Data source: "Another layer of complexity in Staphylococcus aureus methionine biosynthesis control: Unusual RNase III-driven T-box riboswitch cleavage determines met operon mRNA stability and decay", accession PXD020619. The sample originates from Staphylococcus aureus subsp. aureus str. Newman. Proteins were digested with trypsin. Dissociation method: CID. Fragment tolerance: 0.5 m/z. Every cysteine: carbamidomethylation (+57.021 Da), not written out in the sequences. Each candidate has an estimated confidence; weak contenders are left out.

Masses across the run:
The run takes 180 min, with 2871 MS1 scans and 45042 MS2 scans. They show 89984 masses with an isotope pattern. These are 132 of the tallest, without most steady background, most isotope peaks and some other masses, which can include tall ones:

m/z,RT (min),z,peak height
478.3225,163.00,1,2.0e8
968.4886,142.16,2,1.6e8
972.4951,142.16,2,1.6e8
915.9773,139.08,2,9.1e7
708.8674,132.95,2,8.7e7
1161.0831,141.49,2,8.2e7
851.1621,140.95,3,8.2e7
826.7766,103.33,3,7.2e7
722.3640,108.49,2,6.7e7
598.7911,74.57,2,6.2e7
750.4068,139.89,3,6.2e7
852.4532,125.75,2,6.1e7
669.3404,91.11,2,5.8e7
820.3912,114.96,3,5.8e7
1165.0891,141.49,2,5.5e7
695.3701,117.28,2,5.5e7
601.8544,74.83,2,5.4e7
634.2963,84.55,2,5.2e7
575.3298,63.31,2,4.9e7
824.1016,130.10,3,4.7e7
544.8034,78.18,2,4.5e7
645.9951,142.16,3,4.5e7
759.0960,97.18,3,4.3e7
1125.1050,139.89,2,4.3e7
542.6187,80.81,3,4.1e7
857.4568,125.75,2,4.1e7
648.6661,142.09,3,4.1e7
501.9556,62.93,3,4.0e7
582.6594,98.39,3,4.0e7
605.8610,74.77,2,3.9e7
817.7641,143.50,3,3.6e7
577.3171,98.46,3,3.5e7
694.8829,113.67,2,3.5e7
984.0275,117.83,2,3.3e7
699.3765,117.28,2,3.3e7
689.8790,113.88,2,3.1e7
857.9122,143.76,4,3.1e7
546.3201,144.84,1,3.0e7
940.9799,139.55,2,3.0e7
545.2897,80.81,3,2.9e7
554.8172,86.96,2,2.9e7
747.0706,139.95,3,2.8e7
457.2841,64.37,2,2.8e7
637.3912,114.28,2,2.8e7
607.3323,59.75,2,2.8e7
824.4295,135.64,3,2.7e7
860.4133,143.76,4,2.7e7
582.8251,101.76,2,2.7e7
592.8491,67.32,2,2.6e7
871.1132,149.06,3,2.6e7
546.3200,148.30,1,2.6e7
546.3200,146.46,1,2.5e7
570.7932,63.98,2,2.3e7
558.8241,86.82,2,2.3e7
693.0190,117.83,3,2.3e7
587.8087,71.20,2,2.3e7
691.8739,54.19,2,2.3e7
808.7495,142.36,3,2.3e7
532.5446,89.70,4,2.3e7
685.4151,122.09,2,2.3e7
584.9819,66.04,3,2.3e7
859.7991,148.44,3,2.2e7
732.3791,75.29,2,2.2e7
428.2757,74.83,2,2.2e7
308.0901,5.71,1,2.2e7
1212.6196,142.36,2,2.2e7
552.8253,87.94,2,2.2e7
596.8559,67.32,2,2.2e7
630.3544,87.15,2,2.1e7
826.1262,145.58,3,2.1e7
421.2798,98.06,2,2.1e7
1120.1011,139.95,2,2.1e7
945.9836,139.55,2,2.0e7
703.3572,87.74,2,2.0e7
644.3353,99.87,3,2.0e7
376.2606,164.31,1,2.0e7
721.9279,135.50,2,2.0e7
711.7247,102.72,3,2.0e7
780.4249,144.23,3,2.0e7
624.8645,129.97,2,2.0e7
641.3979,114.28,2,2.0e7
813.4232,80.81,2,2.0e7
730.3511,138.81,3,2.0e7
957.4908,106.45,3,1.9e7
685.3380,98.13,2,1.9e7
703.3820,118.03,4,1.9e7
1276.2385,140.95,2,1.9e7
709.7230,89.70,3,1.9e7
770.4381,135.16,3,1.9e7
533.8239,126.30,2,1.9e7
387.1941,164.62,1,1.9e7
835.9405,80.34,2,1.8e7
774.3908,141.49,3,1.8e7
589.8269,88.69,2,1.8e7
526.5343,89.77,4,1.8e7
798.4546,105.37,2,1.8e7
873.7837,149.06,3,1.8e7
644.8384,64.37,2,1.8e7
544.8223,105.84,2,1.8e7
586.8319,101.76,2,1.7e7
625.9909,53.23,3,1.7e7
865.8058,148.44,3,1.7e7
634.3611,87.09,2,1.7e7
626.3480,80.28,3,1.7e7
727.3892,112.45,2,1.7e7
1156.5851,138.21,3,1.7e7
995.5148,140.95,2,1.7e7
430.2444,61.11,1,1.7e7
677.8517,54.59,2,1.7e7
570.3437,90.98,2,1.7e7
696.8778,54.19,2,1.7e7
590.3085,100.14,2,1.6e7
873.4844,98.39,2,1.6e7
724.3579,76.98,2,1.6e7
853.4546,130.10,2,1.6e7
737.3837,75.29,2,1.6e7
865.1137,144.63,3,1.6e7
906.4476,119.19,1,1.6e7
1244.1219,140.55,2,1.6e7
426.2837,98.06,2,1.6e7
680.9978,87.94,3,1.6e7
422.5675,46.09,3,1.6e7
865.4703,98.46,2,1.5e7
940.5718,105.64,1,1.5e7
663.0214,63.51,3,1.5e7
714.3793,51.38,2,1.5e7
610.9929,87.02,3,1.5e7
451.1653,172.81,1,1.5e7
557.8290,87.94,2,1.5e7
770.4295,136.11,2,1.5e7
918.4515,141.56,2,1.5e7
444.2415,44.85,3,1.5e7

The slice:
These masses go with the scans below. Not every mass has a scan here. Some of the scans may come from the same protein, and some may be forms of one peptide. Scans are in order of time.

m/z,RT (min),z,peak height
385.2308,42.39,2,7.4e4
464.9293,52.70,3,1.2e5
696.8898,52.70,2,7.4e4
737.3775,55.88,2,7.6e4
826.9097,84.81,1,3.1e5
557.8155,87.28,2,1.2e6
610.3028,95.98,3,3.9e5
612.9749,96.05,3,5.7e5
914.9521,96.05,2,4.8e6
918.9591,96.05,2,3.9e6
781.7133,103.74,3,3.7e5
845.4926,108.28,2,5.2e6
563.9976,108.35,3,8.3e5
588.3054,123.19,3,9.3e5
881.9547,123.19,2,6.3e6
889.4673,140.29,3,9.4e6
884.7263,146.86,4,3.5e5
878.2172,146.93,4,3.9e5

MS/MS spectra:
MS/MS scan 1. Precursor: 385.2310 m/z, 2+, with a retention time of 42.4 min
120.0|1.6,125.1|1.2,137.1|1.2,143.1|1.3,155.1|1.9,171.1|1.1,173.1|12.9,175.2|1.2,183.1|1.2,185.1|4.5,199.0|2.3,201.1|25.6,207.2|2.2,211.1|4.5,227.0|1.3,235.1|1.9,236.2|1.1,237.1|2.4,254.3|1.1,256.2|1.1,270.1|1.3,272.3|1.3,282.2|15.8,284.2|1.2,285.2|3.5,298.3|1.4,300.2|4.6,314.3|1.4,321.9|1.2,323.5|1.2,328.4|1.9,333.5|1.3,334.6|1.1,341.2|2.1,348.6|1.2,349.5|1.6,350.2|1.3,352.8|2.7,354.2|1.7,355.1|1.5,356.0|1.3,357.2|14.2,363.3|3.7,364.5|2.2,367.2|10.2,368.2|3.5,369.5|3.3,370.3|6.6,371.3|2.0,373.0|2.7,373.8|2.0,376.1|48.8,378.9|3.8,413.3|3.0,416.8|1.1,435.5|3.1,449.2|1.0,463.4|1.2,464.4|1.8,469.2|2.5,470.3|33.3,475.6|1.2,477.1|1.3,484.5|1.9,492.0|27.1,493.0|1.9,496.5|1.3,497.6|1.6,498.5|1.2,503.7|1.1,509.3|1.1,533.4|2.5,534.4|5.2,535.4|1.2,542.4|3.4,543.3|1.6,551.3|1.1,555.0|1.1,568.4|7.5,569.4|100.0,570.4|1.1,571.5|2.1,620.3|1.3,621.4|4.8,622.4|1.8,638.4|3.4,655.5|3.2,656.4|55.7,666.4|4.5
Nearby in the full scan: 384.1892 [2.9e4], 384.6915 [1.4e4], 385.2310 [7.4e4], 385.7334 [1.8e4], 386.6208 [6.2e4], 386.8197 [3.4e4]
Call: ISVLSDK[Label:13C(6)15N(2)]
How sure: 0.99
Identified fragments: 569.4 y5 | 656.4 y6 | 376.1 p-H2O++ | 470.3 y4 | 201.1 b2 | 282.2 b3-H2O | 357.2 y3 | 173.1 a2 | 300.2 b3 | 638.4 y6-H2O | 413.3 b4 | 570.4 y5 isotope

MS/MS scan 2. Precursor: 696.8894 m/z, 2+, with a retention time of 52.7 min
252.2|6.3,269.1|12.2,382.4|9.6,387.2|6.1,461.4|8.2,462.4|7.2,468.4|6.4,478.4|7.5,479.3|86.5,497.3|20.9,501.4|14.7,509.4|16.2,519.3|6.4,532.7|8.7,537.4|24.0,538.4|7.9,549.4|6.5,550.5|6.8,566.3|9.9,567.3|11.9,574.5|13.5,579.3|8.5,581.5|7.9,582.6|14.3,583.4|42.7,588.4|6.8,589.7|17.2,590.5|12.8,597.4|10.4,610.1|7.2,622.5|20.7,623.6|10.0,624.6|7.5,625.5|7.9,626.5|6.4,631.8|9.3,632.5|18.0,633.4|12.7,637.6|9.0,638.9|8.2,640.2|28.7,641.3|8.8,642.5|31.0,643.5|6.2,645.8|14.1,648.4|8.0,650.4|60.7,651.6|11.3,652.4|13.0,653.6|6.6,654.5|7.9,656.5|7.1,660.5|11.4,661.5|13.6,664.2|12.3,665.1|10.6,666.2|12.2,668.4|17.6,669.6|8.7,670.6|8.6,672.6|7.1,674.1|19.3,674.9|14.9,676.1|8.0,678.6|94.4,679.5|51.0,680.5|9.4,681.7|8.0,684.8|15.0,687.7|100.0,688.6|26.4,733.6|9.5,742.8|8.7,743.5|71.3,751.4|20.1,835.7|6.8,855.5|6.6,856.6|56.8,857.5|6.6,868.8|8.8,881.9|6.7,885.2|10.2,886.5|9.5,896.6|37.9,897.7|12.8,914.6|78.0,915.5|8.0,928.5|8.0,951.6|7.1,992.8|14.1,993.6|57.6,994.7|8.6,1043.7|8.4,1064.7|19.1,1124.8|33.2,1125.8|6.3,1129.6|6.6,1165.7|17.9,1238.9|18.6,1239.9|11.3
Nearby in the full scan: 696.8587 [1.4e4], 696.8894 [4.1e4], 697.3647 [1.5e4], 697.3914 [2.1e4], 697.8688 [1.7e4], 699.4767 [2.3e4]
Call: LNTAHITYPLNK[Label:13C(6)15N(2)]
How sure: 0.99
Identified fragments: 687.7 p-H2O++ | 479.3 y4 | 914.6 b8 | 743.5 y6 | 650.4 b6 | 993.6 y8 | 856.6 y7 | 583.4 y10++ | 896.6 b8-H2O | 1124.8 b10 | 642.5 y5 | 537.4 b5 | 1064.7 y9 | 1238.9 b11 | 1165.7 y10 | 509.4 a5 | 897.7 b8-H2O isotope | 269.1 y2 | 1239.9 b11 isotope | 651.6 b6 isotope | 382.4 y3 | 733.6 b7-H2O | 994.7 y8 isotope | 461.4 y4-H2O | 915.5 b8 isotope | 625.5 y5-NH3 | 538.4 b5 isotope | 857.5 y7 isotope | 519.3 b5-H2O | 1125.8 b10 isotope | 252.2 y2-NH3 | 643.5 y5 isotope

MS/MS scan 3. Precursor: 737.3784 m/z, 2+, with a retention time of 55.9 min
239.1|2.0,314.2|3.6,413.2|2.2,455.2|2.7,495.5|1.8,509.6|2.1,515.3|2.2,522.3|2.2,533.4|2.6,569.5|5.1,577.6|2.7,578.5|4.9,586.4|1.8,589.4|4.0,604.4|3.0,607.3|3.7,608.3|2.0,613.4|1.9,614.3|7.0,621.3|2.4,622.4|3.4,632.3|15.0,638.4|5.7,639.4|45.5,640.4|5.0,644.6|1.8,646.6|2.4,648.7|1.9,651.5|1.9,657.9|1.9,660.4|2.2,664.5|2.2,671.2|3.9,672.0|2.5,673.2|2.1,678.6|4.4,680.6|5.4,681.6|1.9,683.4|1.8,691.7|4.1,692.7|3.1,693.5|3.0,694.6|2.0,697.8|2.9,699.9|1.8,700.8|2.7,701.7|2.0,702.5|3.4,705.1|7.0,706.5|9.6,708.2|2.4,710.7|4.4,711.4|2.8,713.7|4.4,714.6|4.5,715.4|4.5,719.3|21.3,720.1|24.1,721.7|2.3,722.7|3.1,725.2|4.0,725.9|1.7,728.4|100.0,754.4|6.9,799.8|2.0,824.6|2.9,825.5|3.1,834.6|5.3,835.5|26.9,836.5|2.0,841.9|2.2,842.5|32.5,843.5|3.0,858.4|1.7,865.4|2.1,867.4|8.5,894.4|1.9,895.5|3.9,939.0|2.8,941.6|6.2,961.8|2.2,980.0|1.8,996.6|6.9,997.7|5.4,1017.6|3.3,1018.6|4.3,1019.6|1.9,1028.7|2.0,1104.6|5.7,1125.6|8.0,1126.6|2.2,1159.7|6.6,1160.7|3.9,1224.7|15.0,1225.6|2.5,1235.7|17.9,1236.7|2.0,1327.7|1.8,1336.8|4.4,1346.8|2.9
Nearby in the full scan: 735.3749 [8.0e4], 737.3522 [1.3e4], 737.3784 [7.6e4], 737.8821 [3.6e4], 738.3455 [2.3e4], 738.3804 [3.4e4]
Call: HTMYVPLSVNANK
How sure: 0.99
Identified fragments: 728.4 p-H2O++ | 842.5 y8 | 1235.7 y11 | 632.3 b5 or y6 | 1125.6 b10-NH3 | 941.6 y9 | 1104.6 y10 | 1336.8 y12 | 604.4 a5 | 843.5 y8 isotope | 711.4 b6-H2O | 1126.6 b10-NH3 isotope | 515.3 b4-H2O | 239.1 b2 | 1236.7 y11 isotope

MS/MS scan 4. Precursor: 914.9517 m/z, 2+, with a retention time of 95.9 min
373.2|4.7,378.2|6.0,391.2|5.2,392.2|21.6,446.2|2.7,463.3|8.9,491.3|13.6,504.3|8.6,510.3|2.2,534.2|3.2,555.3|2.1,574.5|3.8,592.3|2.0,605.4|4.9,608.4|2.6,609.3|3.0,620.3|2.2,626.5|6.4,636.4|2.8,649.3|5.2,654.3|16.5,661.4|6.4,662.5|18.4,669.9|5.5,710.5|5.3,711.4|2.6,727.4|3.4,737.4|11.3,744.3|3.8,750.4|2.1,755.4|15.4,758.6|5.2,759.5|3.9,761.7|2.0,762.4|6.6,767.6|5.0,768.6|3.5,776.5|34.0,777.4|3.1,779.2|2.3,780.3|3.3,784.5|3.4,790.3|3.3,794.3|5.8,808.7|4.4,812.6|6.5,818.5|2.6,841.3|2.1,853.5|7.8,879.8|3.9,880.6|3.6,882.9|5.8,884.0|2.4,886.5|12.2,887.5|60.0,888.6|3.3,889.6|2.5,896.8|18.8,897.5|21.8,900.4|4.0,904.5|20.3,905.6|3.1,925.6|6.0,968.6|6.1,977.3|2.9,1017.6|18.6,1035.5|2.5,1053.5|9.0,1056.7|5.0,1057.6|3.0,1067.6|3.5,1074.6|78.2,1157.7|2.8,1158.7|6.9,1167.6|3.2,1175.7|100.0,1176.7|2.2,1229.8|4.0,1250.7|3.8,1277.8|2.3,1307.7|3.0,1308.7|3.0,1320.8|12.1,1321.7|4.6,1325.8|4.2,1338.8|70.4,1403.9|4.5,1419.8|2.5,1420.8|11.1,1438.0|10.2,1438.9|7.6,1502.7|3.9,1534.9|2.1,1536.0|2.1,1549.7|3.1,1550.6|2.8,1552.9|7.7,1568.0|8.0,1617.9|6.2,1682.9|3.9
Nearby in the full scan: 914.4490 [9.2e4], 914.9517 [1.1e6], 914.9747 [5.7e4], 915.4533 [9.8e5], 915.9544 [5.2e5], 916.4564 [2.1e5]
Call: LYDVYTGIQNGTLEDK
How sure: 0.99
Identified fragments: 1175.7 y11 | 1074.6 y10 | 1338.8 y12 | 887.5 y8-NH3 | 776.5 y7 | 897.5 a8 | 392.2 b3 | 904.5 y8 | 1017.6 y9 | 662.5 y6 | 654.3 b5 | 755.4 b6 | 491.3 b4 | 886.5 y8-H2O | 1320.8 y12-H2O | 737.4 b6-H2O | 1420.8 b13-H2O or y13-NH3 | 1438.0 y13 | 1053.5 b9 | 463.3 a4 | 504.3 y4 | 1568.0 b14 | 1552.9 y14 | 1158.7 y11-NH3 | 812.6 b7 | 626.5 a5 | 925.6 b8 | 794.3 b7-H2O | 391.2 y3 | 605.4 y5 | 373.2 y3-H2O | 1325.8 b12 | 1682.9 b15 | 727.4 a6 | 784.5 a7 | 888.6 y8-NH3 isotope | 1167.6 b10 | 777.4 y7 isotope | 1549.7 b14-H2O | 905.6 y8 isotope | 1308.7 b12-NH3 | 1307.7 b12-H2O | 636.4 b5-H2O | 1550.6 b14-H2O isotope | 1157.7 y11-H2O | 1419.8 y13-H2O | 1035.5 b9-H2O | 1176.7 y11 isotope

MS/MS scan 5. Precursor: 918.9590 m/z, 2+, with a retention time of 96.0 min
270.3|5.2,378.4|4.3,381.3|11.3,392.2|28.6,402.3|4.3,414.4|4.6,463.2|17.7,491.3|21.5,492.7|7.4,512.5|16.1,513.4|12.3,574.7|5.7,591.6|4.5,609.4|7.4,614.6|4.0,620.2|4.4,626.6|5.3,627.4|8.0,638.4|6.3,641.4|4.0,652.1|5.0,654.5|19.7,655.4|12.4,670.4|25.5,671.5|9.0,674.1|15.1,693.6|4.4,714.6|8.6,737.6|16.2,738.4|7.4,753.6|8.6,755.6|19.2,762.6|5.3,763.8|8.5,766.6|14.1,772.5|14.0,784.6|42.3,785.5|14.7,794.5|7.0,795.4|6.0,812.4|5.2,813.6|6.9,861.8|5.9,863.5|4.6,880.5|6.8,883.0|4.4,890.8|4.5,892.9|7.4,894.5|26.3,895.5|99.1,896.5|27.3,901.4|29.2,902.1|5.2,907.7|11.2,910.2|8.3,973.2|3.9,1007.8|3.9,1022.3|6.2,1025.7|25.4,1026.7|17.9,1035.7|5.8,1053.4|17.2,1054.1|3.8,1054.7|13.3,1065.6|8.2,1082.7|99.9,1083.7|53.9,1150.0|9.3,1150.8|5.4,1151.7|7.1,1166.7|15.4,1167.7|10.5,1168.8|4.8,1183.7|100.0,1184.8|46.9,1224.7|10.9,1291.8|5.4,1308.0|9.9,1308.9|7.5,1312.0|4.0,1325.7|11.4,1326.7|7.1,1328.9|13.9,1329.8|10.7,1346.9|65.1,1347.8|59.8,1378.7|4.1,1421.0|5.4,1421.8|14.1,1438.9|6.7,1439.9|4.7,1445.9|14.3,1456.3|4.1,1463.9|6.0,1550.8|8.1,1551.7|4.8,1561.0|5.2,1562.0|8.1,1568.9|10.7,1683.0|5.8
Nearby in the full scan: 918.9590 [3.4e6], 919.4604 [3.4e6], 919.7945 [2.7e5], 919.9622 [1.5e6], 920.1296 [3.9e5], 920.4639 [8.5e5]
Compared with scan 4, the neutral mass is about 8.01 Da heavier. The peaks in common include that scan's b3, b4, b5, b6, b7, b9, b12 and b15. Moved by the same mass: scan 4's y4 to 512.5, y6 to 670.4, y7 to 784.6, y9 to 1025.7, y10 to 1082.7.
Call: LYDVYTGIQNGTLEDK[Label:13C(6)15N(2)]
How sure: 0.99
Identified fragments: 1183.7 y11 | 1082.7 y10 | 895.5 y8-NH3 | 1346.9 y12 | 1347.8 y12 isotope | 1083.7 y10 isotope | 1184.8 y11 isotope | 784.6 y7 | 392.2 b3 | 896.5 y8-NH3 isotope | 894.5 y8-H2O | 670.4 y6 | 1025.7 y9 | 491.3 b4 | 654.5 b5 | 755.6 b6 | 1026.7 y9 isotope | 463.2 a4 | 1053.4 b9 | 737.6 b6-H2O | 512.5 y4 | 1166.7 y11-NH3 | 674.1 y12++ | 785.5 y7 isotope | 1445.9 y13 | 766.6 y7-H2O | 1421.8 b13-NH3 | 1325.7 b12 | 381.3 y3-H2O | 1224.7 b11 | 671.5 y6 isotope | 910.2 p-H2O++ | 1065.6 y10-NH3 | 1550.8 b14-NH3 | 738.4 b6-H2O isotope | 1326.7 b12 isotope | 794.5 b7-H2O | 1438.9 b13 | 1683.0 b15 | 1035.7 b9-H2O | 1421.0 b13-H2O | 812.4 b7 | 270.3 y2 | 1561.0 y14 | 1551.7 b14-NH3 isotope | 1439.9 b13 isotope | 1007.8 y9-H2O

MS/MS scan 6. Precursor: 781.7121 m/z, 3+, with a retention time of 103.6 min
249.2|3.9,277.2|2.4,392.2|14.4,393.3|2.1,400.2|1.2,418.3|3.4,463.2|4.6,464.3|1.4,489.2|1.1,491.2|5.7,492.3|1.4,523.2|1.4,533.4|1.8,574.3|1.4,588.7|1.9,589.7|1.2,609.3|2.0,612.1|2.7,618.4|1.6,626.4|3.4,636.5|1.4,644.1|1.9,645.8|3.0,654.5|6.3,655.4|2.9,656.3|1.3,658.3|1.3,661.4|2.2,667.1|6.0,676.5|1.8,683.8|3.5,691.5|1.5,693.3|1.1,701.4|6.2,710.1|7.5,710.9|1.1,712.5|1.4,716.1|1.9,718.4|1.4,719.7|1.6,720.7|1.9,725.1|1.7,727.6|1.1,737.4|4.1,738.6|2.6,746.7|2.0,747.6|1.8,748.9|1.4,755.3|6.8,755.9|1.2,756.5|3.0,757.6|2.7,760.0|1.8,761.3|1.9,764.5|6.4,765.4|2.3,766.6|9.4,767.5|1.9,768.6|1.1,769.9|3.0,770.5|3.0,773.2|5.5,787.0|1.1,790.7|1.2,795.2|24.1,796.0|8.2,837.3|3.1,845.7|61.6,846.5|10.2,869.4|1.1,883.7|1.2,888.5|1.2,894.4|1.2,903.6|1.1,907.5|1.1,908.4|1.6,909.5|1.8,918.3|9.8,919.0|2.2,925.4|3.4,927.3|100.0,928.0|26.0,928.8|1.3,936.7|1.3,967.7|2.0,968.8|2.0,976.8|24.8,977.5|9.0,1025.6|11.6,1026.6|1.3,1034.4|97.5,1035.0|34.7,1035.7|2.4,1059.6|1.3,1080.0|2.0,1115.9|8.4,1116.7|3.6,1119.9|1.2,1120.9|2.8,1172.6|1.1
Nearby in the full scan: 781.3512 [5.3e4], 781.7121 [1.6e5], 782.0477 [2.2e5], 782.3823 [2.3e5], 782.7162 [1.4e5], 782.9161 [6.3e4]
Against scan 4, this peptide measures about 514.23 Da heavier. Shared peaks include that scan's b3, b4, b6 and b8.
Call: LYDVYTGIQNGTLEDKN[Deamidated]GWR
How sure: 0.98
Identified fragments: 927.3 y16++ | 1034.4 y18++ | 845.7 y15++ | 976.8 y17++ | 795.2 y14++ | 392.2 b3 | 918.3 y16-H2O++ or y16-NH3++ | 766.6 y13++ | 1115.9 y19++ | 710.1 y12++ | 755.3 b6 | 491.2 b4 | 737.4 b6-H2O | 249.2 a2 | 925.4 b8 | 418.3 y3 | 738.6 b6-H2O isotope | 277.2 b2 | 661.4 y5 | 393.3 b3 isotope | 492.3 b4 isotope

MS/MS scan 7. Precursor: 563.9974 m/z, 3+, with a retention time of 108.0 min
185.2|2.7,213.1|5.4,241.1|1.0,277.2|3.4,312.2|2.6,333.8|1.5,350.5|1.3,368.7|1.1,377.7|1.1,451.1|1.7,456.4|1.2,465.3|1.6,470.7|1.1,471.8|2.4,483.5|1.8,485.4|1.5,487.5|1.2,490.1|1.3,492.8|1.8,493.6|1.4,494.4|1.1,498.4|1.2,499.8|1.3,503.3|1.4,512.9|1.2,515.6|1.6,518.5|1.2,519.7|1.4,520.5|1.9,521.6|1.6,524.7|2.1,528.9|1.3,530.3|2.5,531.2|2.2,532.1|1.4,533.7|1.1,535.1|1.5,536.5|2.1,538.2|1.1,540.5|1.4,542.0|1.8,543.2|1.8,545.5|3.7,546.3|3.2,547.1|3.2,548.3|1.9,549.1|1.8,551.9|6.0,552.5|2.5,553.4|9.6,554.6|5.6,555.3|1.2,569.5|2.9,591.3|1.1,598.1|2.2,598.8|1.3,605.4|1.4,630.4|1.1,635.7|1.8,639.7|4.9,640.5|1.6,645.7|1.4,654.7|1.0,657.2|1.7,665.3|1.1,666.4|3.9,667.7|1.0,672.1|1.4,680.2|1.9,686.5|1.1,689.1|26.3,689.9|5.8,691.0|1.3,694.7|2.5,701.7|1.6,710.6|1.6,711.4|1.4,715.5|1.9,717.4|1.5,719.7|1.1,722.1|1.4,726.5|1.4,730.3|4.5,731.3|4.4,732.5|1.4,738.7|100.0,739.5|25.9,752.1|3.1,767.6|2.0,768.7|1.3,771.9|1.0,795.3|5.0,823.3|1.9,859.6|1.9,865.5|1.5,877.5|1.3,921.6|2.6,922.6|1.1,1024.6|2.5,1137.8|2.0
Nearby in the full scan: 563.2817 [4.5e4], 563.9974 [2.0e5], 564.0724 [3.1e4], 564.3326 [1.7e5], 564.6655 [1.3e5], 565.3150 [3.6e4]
Call: VITPELNGSILPGITR[Label:13C(6)15N(4)]
How sure: 0.99
Identified fragments: 689.1 y13++ | 553.4 y5 | 213.1 b2 | 666.4 y6 | 277.2 y5++ | 569.5 b11++ | 1024.6 b10 | 1137.8 b11

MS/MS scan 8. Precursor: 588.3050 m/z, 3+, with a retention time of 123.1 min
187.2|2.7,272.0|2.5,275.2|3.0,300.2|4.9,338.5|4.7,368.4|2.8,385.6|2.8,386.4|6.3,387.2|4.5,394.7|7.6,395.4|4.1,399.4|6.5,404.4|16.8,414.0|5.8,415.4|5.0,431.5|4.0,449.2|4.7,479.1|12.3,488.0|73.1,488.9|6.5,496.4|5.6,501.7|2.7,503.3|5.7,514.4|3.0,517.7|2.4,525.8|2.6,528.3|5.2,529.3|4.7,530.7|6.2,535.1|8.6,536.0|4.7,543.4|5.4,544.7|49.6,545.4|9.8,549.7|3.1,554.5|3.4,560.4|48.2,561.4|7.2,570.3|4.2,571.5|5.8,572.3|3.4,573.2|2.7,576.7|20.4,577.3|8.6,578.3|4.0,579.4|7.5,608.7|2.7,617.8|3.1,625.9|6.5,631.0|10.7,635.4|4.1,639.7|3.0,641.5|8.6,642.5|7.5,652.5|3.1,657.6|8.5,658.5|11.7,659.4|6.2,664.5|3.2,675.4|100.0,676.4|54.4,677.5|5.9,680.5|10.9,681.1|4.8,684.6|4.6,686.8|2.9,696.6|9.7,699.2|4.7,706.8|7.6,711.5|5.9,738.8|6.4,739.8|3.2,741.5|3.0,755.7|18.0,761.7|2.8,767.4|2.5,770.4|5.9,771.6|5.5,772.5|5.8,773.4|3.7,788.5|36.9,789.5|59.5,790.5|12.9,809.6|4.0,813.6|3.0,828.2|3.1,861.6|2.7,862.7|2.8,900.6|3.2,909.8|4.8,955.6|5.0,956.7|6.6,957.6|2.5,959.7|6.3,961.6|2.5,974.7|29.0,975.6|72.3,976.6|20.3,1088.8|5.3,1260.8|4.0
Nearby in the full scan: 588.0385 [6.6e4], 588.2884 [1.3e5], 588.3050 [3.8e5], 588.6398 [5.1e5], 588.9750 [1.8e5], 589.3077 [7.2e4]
Call: LGYDQVLWLDGVEQK
How sure: 0.99
Identified fragments: 675.4 y6 | 488.0 y8++ | 975.6 b8 | 789.5 b7 | 544.7 y9++ | 560.4 y5 | 788.5 y7 | 974.7 y8 | 976.6 b8 isotope | 404.4 y3 | 790.5 b7 isotope | 680.5 b12++ | 631.0 b11++ | 577.3 b5 | 561.4 y5 isotope | 503.3 y4 | 1088.8 b9 | 449.2 b4 | 578.3 b5 isotope | 1260.8 b11 | 275.2 y2

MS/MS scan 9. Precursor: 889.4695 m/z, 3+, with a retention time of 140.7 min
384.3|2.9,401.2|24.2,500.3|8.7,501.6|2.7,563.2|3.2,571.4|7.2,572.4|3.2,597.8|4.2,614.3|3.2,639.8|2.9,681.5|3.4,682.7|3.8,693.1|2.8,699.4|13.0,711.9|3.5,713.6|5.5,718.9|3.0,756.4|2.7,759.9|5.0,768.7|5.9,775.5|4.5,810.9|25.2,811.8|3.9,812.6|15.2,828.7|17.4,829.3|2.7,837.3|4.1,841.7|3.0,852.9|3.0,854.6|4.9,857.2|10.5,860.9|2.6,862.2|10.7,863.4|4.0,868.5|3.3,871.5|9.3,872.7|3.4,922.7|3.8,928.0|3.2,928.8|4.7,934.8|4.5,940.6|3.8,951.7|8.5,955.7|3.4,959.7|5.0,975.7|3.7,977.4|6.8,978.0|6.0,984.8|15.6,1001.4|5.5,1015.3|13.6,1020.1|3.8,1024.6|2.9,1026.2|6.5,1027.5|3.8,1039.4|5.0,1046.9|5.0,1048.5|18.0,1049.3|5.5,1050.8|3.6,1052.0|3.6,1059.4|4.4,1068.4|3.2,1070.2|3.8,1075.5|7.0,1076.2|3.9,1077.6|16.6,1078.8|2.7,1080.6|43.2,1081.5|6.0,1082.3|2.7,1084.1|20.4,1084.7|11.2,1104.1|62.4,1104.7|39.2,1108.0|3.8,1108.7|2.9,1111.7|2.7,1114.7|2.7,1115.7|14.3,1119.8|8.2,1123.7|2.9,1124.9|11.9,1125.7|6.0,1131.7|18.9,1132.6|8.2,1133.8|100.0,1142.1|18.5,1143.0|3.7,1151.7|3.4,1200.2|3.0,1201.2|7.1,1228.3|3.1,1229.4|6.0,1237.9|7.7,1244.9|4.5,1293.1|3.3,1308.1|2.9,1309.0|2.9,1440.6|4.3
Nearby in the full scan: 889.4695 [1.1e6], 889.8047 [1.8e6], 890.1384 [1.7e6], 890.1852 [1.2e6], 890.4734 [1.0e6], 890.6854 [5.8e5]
Call: VKLEDQPQWINALGDFIQAVPER
How sure: 0.50
Next best: VKLEDQPQWLNALGDFIQAVPER 0.50
Identified fragments for the leading candidate: 1133.8 b20++ | 401.2 y3 | 1084.1 b19++ | 1131.7 y10 | 1048.5 b18++ | 984.8 b17++ | 812.6 y7 | 699.4 y6 | 1124.9 b20-H2O++ | 500.3 y4 | 1132.6 y10 isotope | 571.4 y5 | 959.7 y8 | 572.4 y5 isotope | 928.0 b16++ | 384.3 y3-NH3

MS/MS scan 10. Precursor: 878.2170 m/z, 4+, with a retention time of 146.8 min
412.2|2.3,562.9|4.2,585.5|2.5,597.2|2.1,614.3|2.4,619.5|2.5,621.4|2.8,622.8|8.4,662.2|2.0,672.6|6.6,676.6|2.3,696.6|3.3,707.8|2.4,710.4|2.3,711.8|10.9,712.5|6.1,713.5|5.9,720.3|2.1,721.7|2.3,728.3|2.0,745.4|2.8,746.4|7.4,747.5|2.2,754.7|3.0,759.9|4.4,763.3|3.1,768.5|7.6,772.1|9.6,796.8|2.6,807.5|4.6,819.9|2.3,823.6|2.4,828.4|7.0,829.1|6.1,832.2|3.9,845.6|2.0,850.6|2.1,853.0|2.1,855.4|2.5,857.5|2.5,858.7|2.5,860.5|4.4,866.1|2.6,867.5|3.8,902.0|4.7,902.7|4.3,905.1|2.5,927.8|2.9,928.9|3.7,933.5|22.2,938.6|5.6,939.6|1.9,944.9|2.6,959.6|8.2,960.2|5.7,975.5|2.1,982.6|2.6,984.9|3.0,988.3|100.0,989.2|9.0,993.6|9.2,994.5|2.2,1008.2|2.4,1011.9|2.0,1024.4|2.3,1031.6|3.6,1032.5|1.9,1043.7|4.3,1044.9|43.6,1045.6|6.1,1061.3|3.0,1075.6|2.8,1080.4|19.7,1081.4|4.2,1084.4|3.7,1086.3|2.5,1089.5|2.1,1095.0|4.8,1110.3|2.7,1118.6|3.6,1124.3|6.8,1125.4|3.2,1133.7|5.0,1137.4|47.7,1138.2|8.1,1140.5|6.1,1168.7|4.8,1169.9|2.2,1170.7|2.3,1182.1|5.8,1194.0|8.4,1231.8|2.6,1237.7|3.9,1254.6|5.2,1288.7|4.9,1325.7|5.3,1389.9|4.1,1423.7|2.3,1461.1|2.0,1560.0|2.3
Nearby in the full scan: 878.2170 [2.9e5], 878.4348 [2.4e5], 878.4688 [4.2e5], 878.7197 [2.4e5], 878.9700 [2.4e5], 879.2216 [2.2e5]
Call: VKLEDQPQWINALGDFIQAVPERVDALVMSK
How sure: 0.50
Next best: VKLEDQPQWLNALGDFIQAVPERVDALVMSK 0.50
Identified fragments for the leading candidate: 988.3 y18++ | 1137.4 y21++ | 1044.9 y19++ | 933.5 y25+++ | 1080.4 y20++ | 711.8 b12++ | 772.1 y14++ | 1194.0 y22++ | 622.8 y11++ | 959.6 y17++ | 938.6 b8 | 902.0 y16++ | 763.3 y7 | 939.6 b8 isotope

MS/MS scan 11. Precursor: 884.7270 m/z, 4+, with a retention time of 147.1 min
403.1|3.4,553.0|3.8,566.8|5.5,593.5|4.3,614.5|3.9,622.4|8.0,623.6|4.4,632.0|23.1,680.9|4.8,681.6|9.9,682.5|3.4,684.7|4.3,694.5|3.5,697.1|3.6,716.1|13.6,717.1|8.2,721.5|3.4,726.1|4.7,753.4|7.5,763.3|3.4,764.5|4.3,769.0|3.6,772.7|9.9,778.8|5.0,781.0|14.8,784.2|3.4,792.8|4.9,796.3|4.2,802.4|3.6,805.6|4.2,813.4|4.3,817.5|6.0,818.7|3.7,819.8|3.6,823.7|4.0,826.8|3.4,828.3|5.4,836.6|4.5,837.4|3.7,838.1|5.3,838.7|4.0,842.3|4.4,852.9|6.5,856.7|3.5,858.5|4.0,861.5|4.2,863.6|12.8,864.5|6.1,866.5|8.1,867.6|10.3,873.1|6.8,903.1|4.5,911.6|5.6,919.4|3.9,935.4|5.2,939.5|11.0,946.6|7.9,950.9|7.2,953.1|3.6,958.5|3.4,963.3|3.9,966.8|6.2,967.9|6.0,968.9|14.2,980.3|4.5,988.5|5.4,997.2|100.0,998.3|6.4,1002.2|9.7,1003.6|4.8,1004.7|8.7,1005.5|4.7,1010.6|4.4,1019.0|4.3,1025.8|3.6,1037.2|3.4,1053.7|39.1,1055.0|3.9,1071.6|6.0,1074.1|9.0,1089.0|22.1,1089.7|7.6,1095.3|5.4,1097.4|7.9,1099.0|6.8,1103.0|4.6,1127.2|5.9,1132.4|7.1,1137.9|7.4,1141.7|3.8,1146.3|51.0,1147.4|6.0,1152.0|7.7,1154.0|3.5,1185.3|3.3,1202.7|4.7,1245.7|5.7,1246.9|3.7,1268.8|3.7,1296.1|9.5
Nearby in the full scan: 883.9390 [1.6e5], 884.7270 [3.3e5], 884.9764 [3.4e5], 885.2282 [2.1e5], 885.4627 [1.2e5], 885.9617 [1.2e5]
Call: VK[Label:13C(6)15N(2)]LEDQPQWINALGDFIQAVPER[Label:13C(6)15N(4)]VDALVMSK[Label:13C(6)15N(2)]
How sure: 0.70
Next best: VK[Label:13C(6)15N(2)]LEDQPQWLNALGDFIQAVPER[Label:13C(6)15N(4)]VDALVMSK[Label:13C(6)15N(2)] 0.30
Identified fragments for the leading candidate: 997.2 y18++ | 1146.3 y21++ | 1053.7 y19++ | 632.0 y11++ | 1089.0 y20++ | 781.0 y14++ | 968.9 y17++ | 716.1 b12++ | 939.5 y25+++ | 772.7 b13++ | 681.6 y12++ | 1296.1 y23++ | 946.6 b8 | 593.5 b5 | 721.5 b6

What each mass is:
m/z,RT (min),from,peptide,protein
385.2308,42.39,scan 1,ISVLSDK[Label:13C(6)15N(2)],Glycosyl transferase group 2 family protein (A0A0H3KA99)
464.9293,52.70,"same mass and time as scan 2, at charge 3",LNTAHITYPLNK[Label:13C(6)15N(2)],Glycosyl transferase group 2 family protein (A0A0H3KA99)
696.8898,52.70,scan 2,LNTAHITYPLNK[Label:13C(6)15N(2)],Glycosyl transferase group 2 family protein (A0A0H3KA99)
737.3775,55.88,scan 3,HTMYVPLSVNANK,Glycosyl transferase group 2 family protein (A0A0H3KA99)
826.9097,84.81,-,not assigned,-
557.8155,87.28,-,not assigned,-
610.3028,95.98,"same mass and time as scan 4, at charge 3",LYDVYTGIQNGTLEDK,ilvE
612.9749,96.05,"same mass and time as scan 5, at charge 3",LYDVYTGIQNGTLEDK[Label:13C(6)15N(2)],ilvE
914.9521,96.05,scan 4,LYDVYTGIQNGTLEDK,ilvE
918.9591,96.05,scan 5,LYDVYTGIQNGTLEDK[Label:13C(6)15N(2)],ilvE
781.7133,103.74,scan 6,LYDVYTGIQNGTLEDKN[Deamidated]GWR,ilvE
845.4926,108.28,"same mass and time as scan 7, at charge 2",VITPELNGSILPGITR[Label:13C(6)15N(4)],ilvE
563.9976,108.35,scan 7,VITPELNGSILPGITR[Label:13C(6)15N(4)],ilvE
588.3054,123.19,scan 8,LGYDQVLWLDGVEQK,ilvE
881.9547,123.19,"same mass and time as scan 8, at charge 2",LGYDQVLWLDGVEQK,ilvE
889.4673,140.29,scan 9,VKLEDQPQWINALGDFIQAVPER (I or L uncertain),Glycosyl transferase group 2 family protein (A0A0H3KA99)
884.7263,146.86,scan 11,VK[Label:13C(6)15N(2)]LEDQPQWINALGDFIQAVPER[Label:13C(6)15N(4)]VDALVMSK[Label:13C(6)15N(2)] (I or L uncertain),Glycosyl transferase group 2 family protein (A0A0H3KA99)
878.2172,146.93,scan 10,VKLEDQPQWINALGDFIQAVPERVDALVMSK (I or L uncertain),Glycosyl transferase group 2 family protein (A0A0H3KA99)

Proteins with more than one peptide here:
- Scans 1, 2, 3, 9, 10 and 11: 5 peptides of Glycosyl transferase group 2 family protein (NWMN_0192, A0A0H3KA99). These scans cover residues 192-198, 266-296, 396-408 and 562-573 of its 573 residues.
- Scans 4, 5, 6, 7 and 8: 4 peptides of Probable branched-chain-amino-acid aminotransferase (ilvE, P63512). These scans cover residues 214-228, 246-261 and 333-352 of its 358 residues.